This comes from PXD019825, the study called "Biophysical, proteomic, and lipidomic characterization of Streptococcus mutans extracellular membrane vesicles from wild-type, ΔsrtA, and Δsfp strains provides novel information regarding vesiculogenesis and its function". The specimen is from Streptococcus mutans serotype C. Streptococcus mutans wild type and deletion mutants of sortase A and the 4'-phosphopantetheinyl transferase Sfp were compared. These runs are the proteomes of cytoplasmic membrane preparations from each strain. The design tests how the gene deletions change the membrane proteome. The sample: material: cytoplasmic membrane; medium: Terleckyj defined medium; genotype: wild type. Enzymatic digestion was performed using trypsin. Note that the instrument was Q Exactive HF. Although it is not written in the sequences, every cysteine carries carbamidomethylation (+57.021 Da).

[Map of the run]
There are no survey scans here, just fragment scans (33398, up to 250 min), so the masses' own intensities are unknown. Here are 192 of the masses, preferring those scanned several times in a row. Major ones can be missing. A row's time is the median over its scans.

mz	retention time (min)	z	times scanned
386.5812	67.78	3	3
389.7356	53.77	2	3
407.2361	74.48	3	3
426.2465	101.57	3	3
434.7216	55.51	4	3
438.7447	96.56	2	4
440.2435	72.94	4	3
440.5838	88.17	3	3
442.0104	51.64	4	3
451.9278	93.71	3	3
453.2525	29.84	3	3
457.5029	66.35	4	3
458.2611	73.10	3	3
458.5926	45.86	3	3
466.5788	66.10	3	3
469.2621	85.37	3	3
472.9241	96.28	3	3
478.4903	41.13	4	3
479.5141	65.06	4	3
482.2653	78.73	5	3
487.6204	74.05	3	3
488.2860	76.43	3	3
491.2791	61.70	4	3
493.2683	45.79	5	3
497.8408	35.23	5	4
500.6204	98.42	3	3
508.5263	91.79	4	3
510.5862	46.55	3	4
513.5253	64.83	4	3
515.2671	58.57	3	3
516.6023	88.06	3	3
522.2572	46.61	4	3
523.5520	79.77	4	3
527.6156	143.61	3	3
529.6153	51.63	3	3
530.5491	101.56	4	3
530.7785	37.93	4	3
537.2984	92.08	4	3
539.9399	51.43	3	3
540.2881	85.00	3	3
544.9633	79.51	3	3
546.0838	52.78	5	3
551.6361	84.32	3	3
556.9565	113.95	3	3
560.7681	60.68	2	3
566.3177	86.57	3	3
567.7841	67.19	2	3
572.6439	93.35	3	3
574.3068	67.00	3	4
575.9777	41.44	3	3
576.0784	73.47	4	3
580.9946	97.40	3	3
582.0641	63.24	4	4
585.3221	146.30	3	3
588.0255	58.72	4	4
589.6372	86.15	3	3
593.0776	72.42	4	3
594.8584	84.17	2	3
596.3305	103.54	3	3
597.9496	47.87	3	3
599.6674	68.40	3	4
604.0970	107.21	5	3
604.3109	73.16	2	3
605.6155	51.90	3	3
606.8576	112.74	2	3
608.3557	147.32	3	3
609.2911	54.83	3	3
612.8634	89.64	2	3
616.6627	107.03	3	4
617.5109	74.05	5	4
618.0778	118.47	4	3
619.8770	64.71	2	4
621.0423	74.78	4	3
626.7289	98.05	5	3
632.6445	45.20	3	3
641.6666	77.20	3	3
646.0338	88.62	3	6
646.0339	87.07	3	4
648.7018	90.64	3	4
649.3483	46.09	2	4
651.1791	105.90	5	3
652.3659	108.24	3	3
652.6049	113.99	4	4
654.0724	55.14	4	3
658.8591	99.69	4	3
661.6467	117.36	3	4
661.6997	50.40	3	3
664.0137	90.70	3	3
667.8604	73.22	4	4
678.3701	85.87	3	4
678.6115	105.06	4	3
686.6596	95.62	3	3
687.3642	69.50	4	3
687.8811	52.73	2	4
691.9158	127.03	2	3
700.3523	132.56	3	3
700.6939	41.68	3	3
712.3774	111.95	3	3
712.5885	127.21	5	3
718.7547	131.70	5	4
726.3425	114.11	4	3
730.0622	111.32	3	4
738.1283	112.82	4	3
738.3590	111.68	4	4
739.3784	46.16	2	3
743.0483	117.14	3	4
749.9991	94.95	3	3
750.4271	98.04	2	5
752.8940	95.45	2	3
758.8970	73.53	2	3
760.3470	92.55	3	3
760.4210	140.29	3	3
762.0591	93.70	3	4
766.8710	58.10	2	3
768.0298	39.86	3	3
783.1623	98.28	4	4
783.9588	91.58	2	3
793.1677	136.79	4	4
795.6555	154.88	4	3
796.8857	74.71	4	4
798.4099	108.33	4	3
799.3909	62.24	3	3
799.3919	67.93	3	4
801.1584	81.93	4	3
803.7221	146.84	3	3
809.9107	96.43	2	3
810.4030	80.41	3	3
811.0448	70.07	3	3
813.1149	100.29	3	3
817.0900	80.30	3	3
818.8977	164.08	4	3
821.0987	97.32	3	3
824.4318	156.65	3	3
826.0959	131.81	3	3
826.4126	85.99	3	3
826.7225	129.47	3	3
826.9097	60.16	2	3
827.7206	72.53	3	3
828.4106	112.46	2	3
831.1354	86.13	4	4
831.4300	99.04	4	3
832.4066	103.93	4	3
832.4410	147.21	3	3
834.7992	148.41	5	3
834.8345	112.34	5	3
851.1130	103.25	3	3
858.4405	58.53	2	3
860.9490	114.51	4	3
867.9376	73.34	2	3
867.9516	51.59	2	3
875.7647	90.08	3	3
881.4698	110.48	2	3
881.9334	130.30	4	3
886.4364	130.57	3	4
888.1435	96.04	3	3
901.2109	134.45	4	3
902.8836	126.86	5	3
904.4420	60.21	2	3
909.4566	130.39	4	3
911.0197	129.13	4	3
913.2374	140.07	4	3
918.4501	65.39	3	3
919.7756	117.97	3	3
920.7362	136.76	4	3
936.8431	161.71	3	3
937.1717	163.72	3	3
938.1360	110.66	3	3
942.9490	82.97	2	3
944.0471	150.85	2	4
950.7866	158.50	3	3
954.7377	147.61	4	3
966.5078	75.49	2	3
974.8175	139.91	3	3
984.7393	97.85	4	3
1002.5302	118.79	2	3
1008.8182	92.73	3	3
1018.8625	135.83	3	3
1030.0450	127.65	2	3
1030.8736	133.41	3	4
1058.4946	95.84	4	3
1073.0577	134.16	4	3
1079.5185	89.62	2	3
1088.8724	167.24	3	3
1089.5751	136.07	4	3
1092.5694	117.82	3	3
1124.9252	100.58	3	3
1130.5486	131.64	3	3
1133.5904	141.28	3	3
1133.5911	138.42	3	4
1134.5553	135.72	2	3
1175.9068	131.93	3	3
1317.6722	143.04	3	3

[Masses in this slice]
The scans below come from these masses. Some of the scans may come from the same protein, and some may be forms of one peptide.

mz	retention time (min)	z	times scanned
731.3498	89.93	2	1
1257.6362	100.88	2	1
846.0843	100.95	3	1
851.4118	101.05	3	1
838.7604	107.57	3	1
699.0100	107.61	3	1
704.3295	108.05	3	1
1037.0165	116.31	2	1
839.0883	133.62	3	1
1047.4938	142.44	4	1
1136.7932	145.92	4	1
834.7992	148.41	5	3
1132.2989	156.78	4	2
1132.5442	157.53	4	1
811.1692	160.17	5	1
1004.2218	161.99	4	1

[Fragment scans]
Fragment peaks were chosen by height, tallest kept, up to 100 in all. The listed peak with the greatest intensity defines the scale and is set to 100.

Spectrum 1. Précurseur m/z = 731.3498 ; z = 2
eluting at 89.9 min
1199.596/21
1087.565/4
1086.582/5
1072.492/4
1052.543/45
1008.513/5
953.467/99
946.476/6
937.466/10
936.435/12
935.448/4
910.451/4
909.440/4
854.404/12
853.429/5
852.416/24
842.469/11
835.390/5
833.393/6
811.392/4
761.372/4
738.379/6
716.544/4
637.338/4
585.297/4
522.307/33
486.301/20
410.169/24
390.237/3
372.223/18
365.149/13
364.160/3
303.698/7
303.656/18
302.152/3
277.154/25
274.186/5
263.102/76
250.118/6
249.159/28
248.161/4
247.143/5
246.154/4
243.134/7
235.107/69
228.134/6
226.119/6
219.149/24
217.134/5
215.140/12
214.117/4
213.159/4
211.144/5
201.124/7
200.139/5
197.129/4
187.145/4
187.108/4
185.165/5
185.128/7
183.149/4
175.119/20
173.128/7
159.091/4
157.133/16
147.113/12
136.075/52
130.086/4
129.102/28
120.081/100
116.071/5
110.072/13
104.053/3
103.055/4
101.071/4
Ion assignments: 175.119 -> y1, 246.154 -> y2, 522.307 -> y4, 637.338 -> y5, 738.379 -> y6, 852.416 -> y7, 953.467 -> y8, 1052.543 -> y9, 1199.596 -> y10, 263.102 -> b2, 410.169 -> b3, 835.390 -> y7-NH3, 935.448 -> y8-H2O, 936.435 -> y8-NH3, 235.107 -> a2, 157.133 -> int. LA-CO, 173.128 -> int. VT-CO, 185.128 -> int. LA, 201.124 -> int. VT, 219.149 -> int. FV-CO, 247.143 -> int. FV, 249.159 -> int. YL-CO, 277.154 -> int. YL, 120.081 -> Imm-F, 136.075 -> Imm-Y
Match: DFFVTNTDYLAR, probability 0.99
From: Enolase (eno, Q8DTS9)

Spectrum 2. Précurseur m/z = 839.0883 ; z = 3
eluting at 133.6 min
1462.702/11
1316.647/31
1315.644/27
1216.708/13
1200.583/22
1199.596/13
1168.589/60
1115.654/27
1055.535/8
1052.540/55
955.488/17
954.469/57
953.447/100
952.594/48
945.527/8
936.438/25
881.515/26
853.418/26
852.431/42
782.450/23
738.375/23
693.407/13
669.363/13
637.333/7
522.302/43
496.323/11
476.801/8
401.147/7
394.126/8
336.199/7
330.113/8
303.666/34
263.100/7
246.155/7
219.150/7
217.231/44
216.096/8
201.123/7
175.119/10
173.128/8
Ion assignments: 175.119 -> y1, 246.155 -> y2, 522.302 -> y4, 637.333 -> y5, 738.375 -> y6, 852.431 -> y7, 1052.540 -> y9, 1199.596 -> y10, 669.363 -> b6, 782.450 -> b7, 881.515 -> b8, 1168.589 -> b11, 1315.644 -> b12, 936.438 -> y8-NH3, 173.128 -> int. VT-CO, 201.123 -> int. VT, 216.096 -> int. TN, 263.100 -> int. DF, 1316.647 -> b12 M+1
Match: LGDRVQLVGDDFFVTNTDYLAR selected as M+1, probability 0.70 / other, probability 0.30
From: Enolase (eno, Q8DTS9), if the peptide is right

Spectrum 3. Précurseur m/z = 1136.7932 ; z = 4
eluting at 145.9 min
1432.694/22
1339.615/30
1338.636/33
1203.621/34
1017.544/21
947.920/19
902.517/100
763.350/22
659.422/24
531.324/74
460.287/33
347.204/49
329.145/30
Ion assignments: 347.204 -> y3, 460.287 -> y4, 531.324 -> y5, 659.422 -> y6, 902.517 -> y8, 1017.544 -> y9, 1203.621 -> y10, 1432.694 -> y12, 947.920 -> y16 2+, 1338.636 -> y23 2+, 329.145 -> int. AEQ
Match: SAAEQIDYIEELVN[+0.9840]KYPIITIEDAM[+15.9949]DENDWDGWKALTAR selected as M+1, probability 0.45 / SAAEQIDYIEELVNKYPIITIEDAM[+15.9949]DENDWDGWKALTAR selected as M+2, probability 0.30 / SAAEQ[+0.9840]IDYIEELVNKYPIITIEDAM[+15.9949]DENDWDGWKALTAR selected as M+1, probability 0.10
From: Enolase (eno, Q8DTS9)

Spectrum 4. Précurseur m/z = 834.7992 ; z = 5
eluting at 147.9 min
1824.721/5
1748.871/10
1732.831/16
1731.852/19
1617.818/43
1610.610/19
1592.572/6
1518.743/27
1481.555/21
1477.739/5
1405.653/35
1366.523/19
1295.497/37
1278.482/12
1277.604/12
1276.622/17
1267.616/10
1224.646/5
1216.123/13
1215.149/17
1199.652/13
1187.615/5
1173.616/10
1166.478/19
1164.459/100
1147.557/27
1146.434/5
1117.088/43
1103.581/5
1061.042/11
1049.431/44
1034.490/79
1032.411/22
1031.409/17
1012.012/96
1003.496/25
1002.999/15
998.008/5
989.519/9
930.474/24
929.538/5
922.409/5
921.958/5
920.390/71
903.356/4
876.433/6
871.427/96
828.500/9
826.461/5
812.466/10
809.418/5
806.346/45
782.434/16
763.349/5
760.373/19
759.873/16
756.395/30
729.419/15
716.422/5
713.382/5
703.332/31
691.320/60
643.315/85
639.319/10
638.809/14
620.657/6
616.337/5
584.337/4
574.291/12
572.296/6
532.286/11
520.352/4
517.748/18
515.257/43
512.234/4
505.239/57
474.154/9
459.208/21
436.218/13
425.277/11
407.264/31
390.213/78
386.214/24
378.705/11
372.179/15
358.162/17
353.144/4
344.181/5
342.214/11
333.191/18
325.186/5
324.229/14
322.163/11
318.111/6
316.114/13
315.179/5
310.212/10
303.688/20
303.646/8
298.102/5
Ion assignments: 333.191 -> y2, 390.213 -> y3, 505.239 -> y4, 691.320 -> y5, 806.346 -> y6, 920.390 -> y7, 1049.431 -> y8, 1164.459 -> y9, 1295.497 -> y10, 1366.523 -> y11, 1481.555 -> y12, 1610.610 -> y13, 1824.721 -> y15, 315.179 -> b3, 386.214 -> b4, 515.257 -> b5, 643.315 -> b6, 322.163 -> b6 2+, 756.395 -> b7, 378.705 -> b7 2+, 871.427 -> b8, 436.218 -> b8 2+, 1034.490 -> b9, 517.748 -> b9 2+, 574.291 -> b10 2+, 1276.622 -> b11, 638.809 -> b11 2+, 1405.653 -> b12, 703.332 -> b12 2+, 1518.743 -> b13, 759.873 -> b13 2+, 1617.818 -> b14, 809.418 -> b14 2+, 1731.852 -> b15, 930.474 -> b16 2+, 620.657 -> b16 3+, 1012.012 -> b17 2+, 1117.088 -> b19 2+, 1173.616 -> b20 2+, 903.356 -> y7-NH3, 1031.409 -> y8-H2O, 1032.411 -> y8-NH3, 1146.434 -> y9-H2O, 1278.482 -> y10-NH3, 921.958 -> b16-NH3 2+, 1002.999 -> b17-H2O 2+, 1003.496 -> b17-NH3 2+, 1215.149 -> b21-H2O 2+, 298.102 -> int. EDA-H2O, 316.114 -> int. EDA, 318.111 -> int. DAM, 324.229 -> int. PII, 342.214 -> int. VNK, 344.181 -> int. TIE, 358.162 -> int. IED, 372.179 -> int. IEE, 425.277 -> int. PIIT, 459.208 -> int. TIED, 760.373 -> b13 2+ M+1
Match: RSAAEQIDYIEELVNKYPIITIEDAMDENDWDGWK, probability 0.99
From: Enolase (eno, Q8DTS9)

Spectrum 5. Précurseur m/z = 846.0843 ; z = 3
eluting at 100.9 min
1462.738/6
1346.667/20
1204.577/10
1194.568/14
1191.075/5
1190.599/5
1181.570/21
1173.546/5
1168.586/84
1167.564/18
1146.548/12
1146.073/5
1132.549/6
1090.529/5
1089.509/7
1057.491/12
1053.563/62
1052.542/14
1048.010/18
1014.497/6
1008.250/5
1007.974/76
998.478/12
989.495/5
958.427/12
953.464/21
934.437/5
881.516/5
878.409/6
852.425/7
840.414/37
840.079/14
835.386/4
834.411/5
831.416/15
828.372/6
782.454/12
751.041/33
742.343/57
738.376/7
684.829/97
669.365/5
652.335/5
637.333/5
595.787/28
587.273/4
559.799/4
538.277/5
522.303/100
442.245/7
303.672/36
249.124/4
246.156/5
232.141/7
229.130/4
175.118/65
Against scan 1, this peptide measures about 1074.55 Da heavier. The peaks in common include that scan's y1, y2, y4, y5, y6, y7, y8 and y9.
Ion assignments: 175.118 -> y1, 246.156 -> y2, 522.303 -> y4, 637.333 -> y5, 738.376 -> y6, 852.425 -> y7, 953.464 -> y8, 1052.542 -> y9, 1346.667 -> y11, 742.343 -> y12 2+, 828.372 -> y14 2+, 934.437 -> y16 2+, 998.478 -> y17 2+, 1048.010 -> y18 2+, 751.041 -> y19 3+, 442.245 -> b4, 669.365 -> b6, 782.454 -> b7, 881.516 -> b8, 1053.563 -> b10, 1190.599 -> b11, 595.787 -> b11 2+, 1007.974 -> b18 2+, 1089.509 -> b19 2+, 1146.073 -> b20 2+, 1181.570 -> b21 2+, 229.130 -> y2-NH3, 834.411 -> y7-H2O, 835.386 -> y7-NH3, 652.335 -> b6-NH3, 1173.546 -> b11-NH3, 587.273 -> b11-NH3 2+, 840.079 -> precursor-H2O 3+, 840.414 -> precursor-NH3 3+
Match: LGDRVQLVGDDFFVTNTDYLAR with a sodium ion in place of a proton (+21.982 Da) (unlocalised), probability 0.90
From: Enolase (eno, Q8DTS9)

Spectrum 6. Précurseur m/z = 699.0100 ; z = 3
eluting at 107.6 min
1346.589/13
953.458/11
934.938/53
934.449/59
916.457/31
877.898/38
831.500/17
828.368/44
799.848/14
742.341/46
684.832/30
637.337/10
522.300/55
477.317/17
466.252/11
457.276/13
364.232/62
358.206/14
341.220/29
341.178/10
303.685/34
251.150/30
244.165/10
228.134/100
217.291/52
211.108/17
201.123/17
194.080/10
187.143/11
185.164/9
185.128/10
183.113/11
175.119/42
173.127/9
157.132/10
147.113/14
Relative to scan 5, the neutral mass is about 441.22 Da lighter. Recurring here: that scan's y1, y4, y5, y8, y12 2+, y14 2+ and y16 2+.
Ion assignments: 175.119 -> y1, 522.300 -> y4, 637.337 -> y5, 953.458 -> y8, 742.341 -> y12 2+, 799.848 -> y13 2+, 828.368 -> y14 2+, 877.898 -> y15 2+, 934.449 -> y16 2+, 228.134 -> b2, 341.220 -> b3, 211.108 -> b2-NH3, 157.132 -> int. LA-CO, 173.127 -> int. VT-CO, 183.113 -> int. VT-H2O, 185.128 -> int. LA, 201.123 -> int. VT
Match: VQLVGDDFFVTNTDYLAR, carrying a sodium ion in place of a proton (+21.982 Da) at an undetermined site, probability 0.90
From: Enolase (eno, Q8DTS9)

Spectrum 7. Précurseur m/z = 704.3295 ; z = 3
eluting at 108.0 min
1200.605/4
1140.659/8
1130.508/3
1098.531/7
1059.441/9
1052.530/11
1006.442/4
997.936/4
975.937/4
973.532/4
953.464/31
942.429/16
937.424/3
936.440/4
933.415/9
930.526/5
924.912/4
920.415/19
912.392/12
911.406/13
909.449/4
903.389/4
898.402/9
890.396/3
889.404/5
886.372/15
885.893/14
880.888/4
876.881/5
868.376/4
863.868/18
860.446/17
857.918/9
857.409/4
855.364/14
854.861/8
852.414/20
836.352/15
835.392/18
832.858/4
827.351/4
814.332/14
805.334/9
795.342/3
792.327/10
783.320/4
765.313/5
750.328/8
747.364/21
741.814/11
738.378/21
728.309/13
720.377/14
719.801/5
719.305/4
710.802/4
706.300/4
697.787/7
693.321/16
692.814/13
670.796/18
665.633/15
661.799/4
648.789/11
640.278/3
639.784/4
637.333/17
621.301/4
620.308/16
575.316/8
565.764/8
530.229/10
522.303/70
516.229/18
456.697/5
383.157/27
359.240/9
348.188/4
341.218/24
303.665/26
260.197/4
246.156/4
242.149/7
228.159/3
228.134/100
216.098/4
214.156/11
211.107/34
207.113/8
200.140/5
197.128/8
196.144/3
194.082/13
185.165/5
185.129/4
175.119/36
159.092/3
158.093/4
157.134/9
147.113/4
Compared with scan 6, this peptide measures about 15.96 Da heavier. Recurring here: that scan's b2, b3, y1, y4, y5 and y8. Shifted by that mass, divided by the ion's charge: that scan's y12 2+ to 750.328, y14 2+ to 836.352, y15 2+ to 885.893, y16 2+ to 942.429.
Ion assignments: 175.119 -> y1, 246.156 -> y2, 359.240 -> y3, 522.303 -> y4, 637.333 -> y5, 738.378 -> y6, 852.414 -> y7, 953.464 -> y8, 1052.530 -> y9, 750.328 -> y12 2+, 836.352 -> y14 2+, 885.893 -> y15 2+, 942.429 -> y16 2+, 228.134 -> b2, 341.218 -> b3, 765.313 -> b7, 1059.441 -> b9, 158.093 -> y1-NH3, 620.308 -> y5-NH3, 835.392 -> y7-NH3, 936.440 -> y8-NH3, 741.814 -> y12-NH3 2+, 827.351 -> y14-H2O 2+, 876.881 -> y15-H2O 2+, 933.415 -> y16-H2O 2+, 997.936 -> y17-NH3 2+, 211.107 -> b2-NH3, 200.140 -> a2, 157.134 -> int. LA-CO, 185.129 -> int. LA, 214.156 -> int. QL-CO, 216.098 -> int. TN, 242.149 -> int. QL
Match: VQLVGDDFFVTNTDYLAR, carrying a calcium ion in place of two protons (+37.947 Da) at an undetermined site, probability 0.90
From: Enolase (eno, Q8DTS9)

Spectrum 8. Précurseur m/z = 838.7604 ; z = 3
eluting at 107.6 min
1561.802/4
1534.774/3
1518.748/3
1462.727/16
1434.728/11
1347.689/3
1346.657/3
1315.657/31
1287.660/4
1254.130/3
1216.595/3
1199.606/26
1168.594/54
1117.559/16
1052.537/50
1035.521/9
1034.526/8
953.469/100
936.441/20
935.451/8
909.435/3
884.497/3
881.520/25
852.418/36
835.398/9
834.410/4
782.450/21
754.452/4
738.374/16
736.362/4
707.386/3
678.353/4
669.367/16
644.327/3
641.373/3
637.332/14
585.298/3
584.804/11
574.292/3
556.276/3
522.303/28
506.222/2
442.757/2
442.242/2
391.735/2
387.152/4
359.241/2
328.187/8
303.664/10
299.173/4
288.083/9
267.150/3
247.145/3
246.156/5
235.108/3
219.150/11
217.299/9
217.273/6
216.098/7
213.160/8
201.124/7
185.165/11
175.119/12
Relative to scan 5, this peptide measures about 21.97 Da lighter. Recurring here: that scan's y2, y4, y5, y6, y7, y8, y9 and y11. Shifted by that mass, divided by the ion's charge: that scan's b11 2+ to 584.804.
Ion assignments: 175.119 -> y1, 246.156 -> y2, 359.241 -> y3, 522.303 -> y4, 637.332 -> y5, 738.374 -> y6, 852.418 -> y7, 953.469 -> y8, 1052.537 -> y9, 1199.606 -> y10, 1346.657 -> y11, 442.242 -> b4, 669.367 -> b6, 782.450 -> b7, 391.735 -> b7 2+, 881.520 -> b8, 1168.594 -> b11, 584.804 -> b11 2+, 1315.657 -> b12, 1462.727 -> b13, 1561.802 -> b14, 834.410 -> y7-H2O, 835.398 -> y7-NH3, 935.451 -> y8-H2O, 936.441 -> y8-NH3, 1034.526 -> y9-H2O, 1035.521 -> y9-NH3, 641.373 -> a6, 754.452 -> a7, 185.165 -> int. LV-CO, 201.124 -> int. VT, 213.160 -> int. LV, 216.098 -> int. TN, 219.150 -> int. FV-CO, 247.145 -> int. FV, 288.083 -> int. GDD, 387.152 -> int. VGDD
Match: LGDRVQLVGDDFFVTNTDYLAR, probability 0.99
From: Enolase (eno, Q8DTS9)

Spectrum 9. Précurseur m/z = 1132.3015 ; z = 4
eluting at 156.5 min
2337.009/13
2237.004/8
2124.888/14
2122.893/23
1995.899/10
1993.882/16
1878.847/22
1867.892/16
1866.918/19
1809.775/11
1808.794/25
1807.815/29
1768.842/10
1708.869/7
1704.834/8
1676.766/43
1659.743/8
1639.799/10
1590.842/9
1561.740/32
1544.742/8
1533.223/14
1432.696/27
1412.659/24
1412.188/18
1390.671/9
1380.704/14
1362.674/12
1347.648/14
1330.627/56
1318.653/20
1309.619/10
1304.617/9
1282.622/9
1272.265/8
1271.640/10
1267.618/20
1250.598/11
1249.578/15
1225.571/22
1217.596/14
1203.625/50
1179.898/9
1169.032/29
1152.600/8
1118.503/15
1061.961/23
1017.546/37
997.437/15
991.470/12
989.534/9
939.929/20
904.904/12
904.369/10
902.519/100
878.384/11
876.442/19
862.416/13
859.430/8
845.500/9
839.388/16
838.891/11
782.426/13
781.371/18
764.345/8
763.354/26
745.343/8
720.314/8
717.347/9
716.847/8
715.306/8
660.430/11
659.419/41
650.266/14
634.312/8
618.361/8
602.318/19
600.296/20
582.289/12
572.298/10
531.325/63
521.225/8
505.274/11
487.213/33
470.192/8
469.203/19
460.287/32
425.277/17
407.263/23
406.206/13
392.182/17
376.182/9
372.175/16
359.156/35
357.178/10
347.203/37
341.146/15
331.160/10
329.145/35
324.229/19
Ion assignments: 347.203 -> y3, 460.287 -> y4, 531.325 -> y5, 659.419 -> y6, 845.500 -> y7, 902.519 -> y8, 1017.546 -> y9, 1203.625 -> y10, 602.318 -> y10 2+, 1318.653 -> y11, 1432.696 -> y12, 716.847 -> y12 2+, 1561.740 -> y13, 781.371 -> y13 2+, 1676.766 -> y14, 838.891 -> y14 2+, 1807.815 -> y15, 1878.847 -> y16, 939.929 -> y16 2+, 1993.882 -> y17, 997.437 -> y17 2+, 2122.893 -> y18, 1061.961 -> y18 2+, 1118.503 -> y19 2+, 2337.009 -> y20, 1169.032 -> y20 2+, 1225.571 -> y21 2+, 1330.627 -> y23 2+, 1412.188 -> y24 2+, 1533.223 -> y26 2+, 1309.619 -> y33 3+, 359.156 -> b4, 487.213 -> b5, 600.296 -> b6, 878.384 -> b8, 991.470 -> b9, 1249.578 -> b11, 1866.918 -> b16, 1659.743 -> y14-NH3, 341.146 -> b4-H2O, 469.203 -> b5-H2O, 470.192 -> b5-NH3, 582.289 -> b6-H2O, 331.160 -> a4, 324.229 -> int. PII, 329.145 -> int. AEQ, 357.178 -> int. QID, 372.175 -> int. IEE, 392.182 -> int. IDY, 406.206 -> int. NKY, 425.277 -> int. PIIT, 505.274 -> int. VNKY, 521.225 -> int. DYIE, 717.347 -> y12 2+ M+1, 839.388 -> y14 2+ M+1
Match: SAAEQIDYIEELVNKYPIITIEDAMDENDWDGWKALTAR, probability 0.98
From: Enolase (eno, Q8DTS9)

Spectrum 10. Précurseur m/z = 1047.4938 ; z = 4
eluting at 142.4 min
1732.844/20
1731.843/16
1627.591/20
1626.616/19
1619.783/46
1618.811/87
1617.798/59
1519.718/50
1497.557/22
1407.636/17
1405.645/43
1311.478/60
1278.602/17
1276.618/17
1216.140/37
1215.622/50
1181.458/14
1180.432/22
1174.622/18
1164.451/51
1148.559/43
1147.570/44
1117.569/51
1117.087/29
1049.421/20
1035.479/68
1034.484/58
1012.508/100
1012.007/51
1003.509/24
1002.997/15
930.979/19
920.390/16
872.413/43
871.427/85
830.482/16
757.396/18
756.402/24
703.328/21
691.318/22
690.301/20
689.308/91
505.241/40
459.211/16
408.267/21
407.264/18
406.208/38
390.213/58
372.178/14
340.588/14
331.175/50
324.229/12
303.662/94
Ion assignments: 390.213 -> y3, 505.241 -> y4, 691.318 -> y5, 920.390 -> y7, 1049.421 -> y8, 1164.451 -> y9, 1311.478 -> y10, 1497.557 -> y12, 1626.616 -> y13, 756.402 -> b7, 871.427 -> b8, 1034.484 -> b9, 1147.570 -> b10, 1276.618 -> b11, 1405.645 -> b12, 703.328 -> b12 2+, 1617.798 -> b14, 1731.843 -> b15, 1012.007 -> b17 2+, 1117.087 -> b19 2+, 1002.997 -> b17-H2O 2+, 1003.509 -> b17-NH3 2+, 1215.622 -> b21-NH3 2+, 324.229 -> int. PII, 372.178 -> int. IEE, 406.208 -> int. NKY, 1012.508 -> b17 2+ M+1, 1035.479 -> b9 M+1, 1618.811 -> b14 M+1, 1732.844 -> b15 M+1
Match: RSAAEQIDYIEELVNKYPIITIEDAM[+15.9949]DENDWDGWK selected as M+1, probability 0.40 / RSAAEQIDYIEELVN[+0.9840]KYPIITIEDAM[+15.9949]DENDWDGWK, probability 0.40 / other, probability 0.20
From: Enolase (eno, Q8DTS9), if the peptide is right

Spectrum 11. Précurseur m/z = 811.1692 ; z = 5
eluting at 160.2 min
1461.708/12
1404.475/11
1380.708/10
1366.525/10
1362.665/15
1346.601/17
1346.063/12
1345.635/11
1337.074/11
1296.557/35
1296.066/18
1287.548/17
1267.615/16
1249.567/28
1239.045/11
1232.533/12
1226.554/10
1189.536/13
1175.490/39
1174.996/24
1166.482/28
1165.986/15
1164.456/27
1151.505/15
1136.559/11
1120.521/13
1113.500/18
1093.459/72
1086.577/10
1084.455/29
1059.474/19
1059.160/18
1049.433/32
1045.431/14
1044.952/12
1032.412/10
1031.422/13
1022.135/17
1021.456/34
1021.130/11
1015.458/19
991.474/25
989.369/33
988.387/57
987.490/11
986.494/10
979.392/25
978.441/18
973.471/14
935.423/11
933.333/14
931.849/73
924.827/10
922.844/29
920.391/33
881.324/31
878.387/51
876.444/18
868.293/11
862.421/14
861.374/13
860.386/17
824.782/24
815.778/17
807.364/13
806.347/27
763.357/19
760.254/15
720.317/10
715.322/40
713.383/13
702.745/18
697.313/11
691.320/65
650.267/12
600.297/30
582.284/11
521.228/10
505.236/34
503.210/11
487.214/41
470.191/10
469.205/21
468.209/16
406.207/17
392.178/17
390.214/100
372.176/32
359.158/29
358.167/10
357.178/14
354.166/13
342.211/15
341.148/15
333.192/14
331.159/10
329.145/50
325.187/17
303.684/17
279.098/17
Against scan 4, this peptide measures about 118.15 Da lighter. Recurring here: that scan's y3, y4, y5, y6, y7, y8, y9 and y11.
Ion assignments: 333.192 -> y2, 390.214 -> y3, 505.236 -> y4, 691.320 -> y5, 806.347 -> y6, 920.391 -> y7, 1049.433 -> y8, 1164.456 -> y9, 1366.525 -> y11, 760.254 -> y12 2+, 824.782 -> y13 2+, 881.324 -> y14 2+, 931.849 -> y15 2+, 988.387 -> y16 2+, 1044.952 -> y17 2+, 1093.459 -> y18 2+, 1174.996 -> y19 2+, 1239.045 -> y20 2+, 1296.066 -> y21 2+, 1021.130 -> y25 3+, 1151.505 -> y28 3+, 359.158 -> b4, 487.214 -> b5, 600.297 -> b6, 715.322 -> b7, 878.387 -> b8, 991.474 -> b9, 1120.521 -> b10, 1249.567 -> b11, 1362.665 -> b12, 1461.708 -> b13, 1031.422 -> y8-H2O, 1032.412 -> y8-NH3, 815.778 -> y13-H2O 2+, 922.844 -> y15-H2O 2+, 979.392 -> y16-H2O 2+, 1084.455 -> y18-H2O 2+, 1165.986 -> y19-H2O 2+, 1166.482 -> y19-NH3 2+, 1287.548 -> y21-NH3 2+, 1337.074 -> y22-NH3 2+, 341.148 -> b4-H2O, 469.205 -> b5-H2O, 470.191 -> b5-NH3, 582.284 -> b6-H2O, 697.313 -> b7-H2O, 860.386 -> b8-H2O, 861.374 -> b8-NH3, 973.471 -> b9-H2O, 1232.533 -> b11-NH3, 1345.635 -> b12-NH3, 1086.577 -> b19-H2O 2+, 331.159 -> a4, 279.098 -> int. DY, 329.145 -> int. AEQ, 342.211 -> int. VNK, 354.166 -> int. IEE-H2O, 357.178 -> int. QID, 372.176 -> int. IEE, 392.178 -> int. IDY, 406.207 -> int. NKY, 1021.456 -> y25 3+ M+1, 1175.490 -> y19 2+ M+1, 1296.557 -> y21 2+ M+1
Match: SAAEQIDYIEELVNKYPIITIEDAMDENDWDGWK plus a potassium ion in place of a proton (+37.956 Da), site not determined, probability 0.90
From: Enolase (eno, Q8DTS9)

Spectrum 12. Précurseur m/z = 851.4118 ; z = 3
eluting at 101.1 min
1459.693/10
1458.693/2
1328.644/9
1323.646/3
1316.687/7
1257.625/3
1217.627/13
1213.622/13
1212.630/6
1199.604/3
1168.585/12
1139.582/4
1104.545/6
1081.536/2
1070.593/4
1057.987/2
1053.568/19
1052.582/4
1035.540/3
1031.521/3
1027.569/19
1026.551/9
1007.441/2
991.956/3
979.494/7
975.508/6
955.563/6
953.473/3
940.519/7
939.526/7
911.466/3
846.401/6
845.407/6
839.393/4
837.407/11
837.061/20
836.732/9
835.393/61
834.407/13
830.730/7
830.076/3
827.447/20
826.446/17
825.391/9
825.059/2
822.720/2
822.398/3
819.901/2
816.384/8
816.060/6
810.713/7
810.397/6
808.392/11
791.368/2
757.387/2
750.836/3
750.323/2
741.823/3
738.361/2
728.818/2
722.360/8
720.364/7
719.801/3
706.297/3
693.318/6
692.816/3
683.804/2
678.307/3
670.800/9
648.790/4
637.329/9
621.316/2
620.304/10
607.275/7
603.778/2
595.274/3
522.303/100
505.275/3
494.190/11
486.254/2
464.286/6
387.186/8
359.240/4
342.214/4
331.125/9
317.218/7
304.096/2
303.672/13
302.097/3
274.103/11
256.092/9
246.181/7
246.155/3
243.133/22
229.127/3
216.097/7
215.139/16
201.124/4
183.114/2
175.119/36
Ion assignments: 175.119 -> y1, 246.155 -> y2, 359.240 -> y3, 522.303 -> y4, 637.329 -> y5, 953.473 -> y8, 1199.604 -> y10, 1053.568 -> b10, 603.778 -> b11 2+, 229.127 -> y2-NH3, 342.214 -> y3-NH3, 505.275 -> y4-NH3, 620.304 -> y5-NH3, 720.364 -> y6-H2O, 834.407 -> y7-H2O, 835.393 -> y7-NH3, 741.823 -> y12-NH3 2+, 1007.441 -> b18-NH3 2+, 845.407 -> precursor-H2O 3+, 331.125 -> int. NTD, 494.190 -> int. NTDY
Match: LGDRVQLVGDDFFVTNTDYLAR and a potassium ion in place of a proton (+37.956 Da), position not fixed by the fragments, probability 0.40 / other, probability 0.60
From: Enolase (eno, Q8DTS9), if the peptide is right

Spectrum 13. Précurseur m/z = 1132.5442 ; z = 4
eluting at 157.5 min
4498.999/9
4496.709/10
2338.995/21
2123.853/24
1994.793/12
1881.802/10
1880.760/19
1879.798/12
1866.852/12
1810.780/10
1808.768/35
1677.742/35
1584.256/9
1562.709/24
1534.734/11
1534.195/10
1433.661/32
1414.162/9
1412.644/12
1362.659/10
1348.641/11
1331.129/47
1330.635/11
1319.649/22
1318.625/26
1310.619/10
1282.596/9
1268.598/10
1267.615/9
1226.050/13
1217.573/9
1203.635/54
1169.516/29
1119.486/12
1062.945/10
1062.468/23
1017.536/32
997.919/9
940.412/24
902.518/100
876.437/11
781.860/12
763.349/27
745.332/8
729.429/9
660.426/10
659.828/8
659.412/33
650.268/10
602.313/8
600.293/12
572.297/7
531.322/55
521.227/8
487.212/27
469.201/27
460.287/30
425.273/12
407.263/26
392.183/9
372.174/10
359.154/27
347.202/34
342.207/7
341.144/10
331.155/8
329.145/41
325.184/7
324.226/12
Compared with scan 9, the neutral mass is about 0.97 Da heavier. Recurring here: that scan's y4, y5, y6, y8, y9, y10, y10 2+ and y11. Moved by the same mass, divided by the ion's charge: scan 9's y12 to 1433.661, y13 to 1562.709, y13 2+ to 781.860, y14 to 1677.742, y15 to 1808.768.
Ion assignments: 347.202 -> y3, 460.287 -> y4, 531.322 -> y5, 659.412 -> y6, 902.518 -> y8, 1017.536 -> y9, 1203.635 -> y10, 602.313 -> y10 2+, 1318.625 -> y11, 659.828 -> y11 2+, 1433.661 -> y12, 1562.709 -> y13, 781.860 -> y13 2+, 1677.742 -> y14, 1808.768 -> y15, 1879.798 -> y16, 940.412 -> y16 2+, 997.919 -> y17 2+, 2123.853 -> y18, 1062.468 -> y18 2+, 1169.516 -> y20 2+, 1226.050 -> y21 2+, 1282.596 -> y22 2+, 1331.129 -> y23 2+, 1412.644 -> y24 2+, 359.154 -> b4, 487.212 -> b5, 600.293 -> b6, 1362.659 -> b12, 341.144 -> b4-H2O, 469.201 -> b5-H2O, 572.297 -> a6, 324.226 -> int. PII, 329.145 -> int. AEQ, 372.174 -> int. IEE, 425.273 -> int. PIIT
Match: SAAEQIDYIEELVNKYPIITIEDAMDEN[+0.9840]DWDGWKALTAR, probability 0.98
From: Enolase (eno, Q8DTS9)

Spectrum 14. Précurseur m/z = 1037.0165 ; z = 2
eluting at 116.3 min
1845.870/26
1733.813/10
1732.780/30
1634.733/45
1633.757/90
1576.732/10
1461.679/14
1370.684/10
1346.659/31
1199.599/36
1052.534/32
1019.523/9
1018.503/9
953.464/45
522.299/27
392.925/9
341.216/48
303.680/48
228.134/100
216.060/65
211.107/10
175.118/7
Relative to scan 6, the neutral mass is about 21.99 Da lighter. The peaks in common include scan 6's b2, b3, y1, y4 and y8.
Ion assignments: 175.118 -> y1, 522.299 -> y4, 953.464 -> y8, 1052.534 -> y9, 1199.599 -> y10, 1346.659 -> y11, 1461.679 -> y12, 1576.732 -> y13, 1633.757 -> y14, 1732.780 -> y15, 1845.870 -> y16, 228.134 -> b2, 341.216 -> b3, 211.107 -> b2-NH3
Match: VQLVGDDFFVTNTDYLAR, probability 0.99
From: Enolase (eno, Q8DTS9)

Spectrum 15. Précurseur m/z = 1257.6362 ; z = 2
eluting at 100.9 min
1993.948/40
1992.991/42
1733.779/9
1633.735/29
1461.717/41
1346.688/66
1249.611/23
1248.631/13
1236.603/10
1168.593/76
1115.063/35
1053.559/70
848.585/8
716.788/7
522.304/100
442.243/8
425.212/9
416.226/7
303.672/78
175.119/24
The same neutral mass as scan 8, at another charge, but 7 min earlier. Shared peaks include that scan's b4, b11, y1 and y4.
Ion assignments: 175.119 -> y1, 522.304 -> y4, 1346.688 -> y11, 1461.717 -> y12, 1633.735 -> y14, 1115.063 -> y19 2+, 442.243 -> b4, 1053.559 -> b10, 1168.593 -> b11, 1992.991 -> b18, 425.212 -> b4-NH3, 1248.631 -> precursor-H2O 2+
Match: LGDRVQLVGDDFFVTNTDYLAR, probability 0.90
From: Enolase (eno, Q8DTS9)

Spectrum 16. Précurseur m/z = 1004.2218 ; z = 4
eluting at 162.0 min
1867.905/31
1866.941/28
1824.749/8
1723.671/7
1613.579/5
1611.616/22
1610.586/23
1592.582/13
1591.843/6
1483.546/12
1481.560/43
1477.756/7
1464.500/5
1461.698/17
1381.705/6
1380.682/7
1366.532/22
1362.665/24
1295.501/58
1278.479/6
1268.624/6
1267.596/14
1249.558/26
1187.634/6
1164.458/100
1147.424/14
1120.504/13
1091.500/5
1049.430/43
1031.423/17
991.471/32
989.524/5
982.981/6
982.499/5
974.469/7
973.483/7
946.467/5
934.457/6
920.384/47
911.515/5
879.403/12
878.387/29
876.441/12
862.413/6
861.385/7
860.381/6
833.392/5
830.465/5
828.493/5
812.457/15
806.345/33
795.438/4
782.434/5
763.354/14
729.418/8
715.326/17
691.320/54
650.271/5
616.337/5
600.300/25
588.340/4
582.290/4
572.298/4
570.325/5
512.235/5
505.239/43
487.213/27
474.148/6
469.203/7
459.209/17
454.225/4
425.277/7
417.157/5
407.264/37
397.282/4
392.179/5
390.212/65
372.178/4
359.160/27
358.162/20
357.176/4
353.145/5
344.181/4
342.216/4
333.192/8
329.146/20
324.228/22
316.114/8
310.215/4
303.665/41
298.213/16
Relative to scan 11, this peptide measures about 37.95 Da lighter. Shared peaks include that scan's y3, y4, y5, y6, y7, y8, y9 and y11.
Ion assignments: 333.192 -> y2, 390.212 -> y3, 505.239 -> y4, 691.320 -> y5, 806.345 -> y6, 920.384 -> y7, 1049.430 -> y8, 1164.458 -> y9, 1295.501 -> y10, 1366.532 -> y11, 1481.560 -> y12, 1610.586 -> y13, 1723.671 -> y14, 1824.749 -> y15, 359.160 -> b4, 487.213 -> b5, 600.300 -> b6, 715.326 -> b7, 878.387 -> b8, 991.471 -> b9, 1120.504 -> b10, 1249.558 -> b11, 1461.698 -> b13, 982.499 -> b17 2+, 1031.423 -> y8-H2O, 1147.424 -> y9-NH3, 1278.479 -> y10-NH3, 1592.582 -> y13-H2O, 469.203 -> b5-H2O, 582.290 -> b6-H2O, 860.381 -> b8-H2O, 973.483 -> b17-H2O 2+, 316.114 -> int. EDA, 324.228 -> int. PII, 329.146 -> int. AEQ, 344.181 -> int. TIE, 357.176 -> int. QID, 358.162 -> int. IED, 372.178 -> int. IEE, 392.179 -> int. IDY, 425.277 -> int. PIIT, 459.209 -> int. TIED, 474.148 -> int. DEND
Match: SAAEQIDYIEELVNKYPIITIEDAMDENDWDGWK, probability 0.99
From: Enolase (eno, Q8DTS9)

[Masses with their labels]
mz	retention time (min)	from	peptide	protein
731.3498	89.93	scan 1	DFFVTNTDYLAR	eno
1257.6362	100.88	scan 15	LGDRVQLVGDDFFVTNTDYLAR	eno
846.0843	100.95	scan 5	LGDRVQLVGDDFFVTNTDYLAR with a sodium ion in place of a proton (+21.982 Da); the site is not settled	eno
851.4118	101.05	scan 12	LGDRVQLVGDDFFVTNTDYLAR + a potassium ion in place of a proton (+37.956 Da) (site open) (only a guess)	eno, if the peptide is right
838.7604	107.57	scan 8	LGDRVQLVGDDFFVTNTDYLAR	eno
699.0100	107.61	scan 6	VQLVGDDFFVTNTDYLAR + a sodium ion in place of a proton (+21.982 Da) (site open)	eno
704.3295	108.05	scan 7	VQLVGDDFFVTNTDYLAR and a calcium ion in place of two protons (+37.947 Da), position not fixed by the fragments	eno
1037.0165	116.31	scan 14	VQLVGDDFFVTNTDYLAR	eno
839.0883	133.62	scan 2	LGDRVQLVGDDFFVTNTDYLAR selected as M+1 (uncertain)	eno, if the peptide is right
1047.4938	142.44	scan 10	RSAAEQIDYIEELVNKYPIITIEDAM[+15.9949]DENDWDGWK selected as M+1 (only a guess)	eno, if the peptide is right
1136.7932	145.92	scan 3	SAAEQIDYIEELVN[+0.9840]KYPIITIEDAM[+15.9949]DENDWDGWKALTAR selected as M+1 (uncertain)	eno
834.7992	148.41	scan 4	RSAAEQIDYIEELVNKYPIITIEDAMDENDWDGWK	eno
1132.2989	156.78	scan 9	SAAEQIDYIEELVNKYPIITIEDAMDENDWDGWKALTAR	eno
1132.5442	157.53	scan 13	SAAEQIDYIEELVNKYPIITIEDAMDEN[+0.9840]DWDGWKALTAR	eno
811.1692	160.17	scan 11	SAAEQIDYIEELVNKYPIITIEDAMDENDWDGWK with a potassium ion in place of a proton (+37.956 Da); the site is not settled	eno
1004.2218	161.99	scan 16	SAAEQIDYIEELVNKYPIITIEDAMDENDWDGWK	eno

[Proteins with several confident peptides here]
- Scans 1, 3, 4, 5, 6, 7, 8, 9, 11, 13, 14, 15 and 16: 6 peptides of Enolase (eno, Q8DTS9). These scans cover residues 267-328 of its 432 residues. Scans 2, 10 and 12 may belong here too.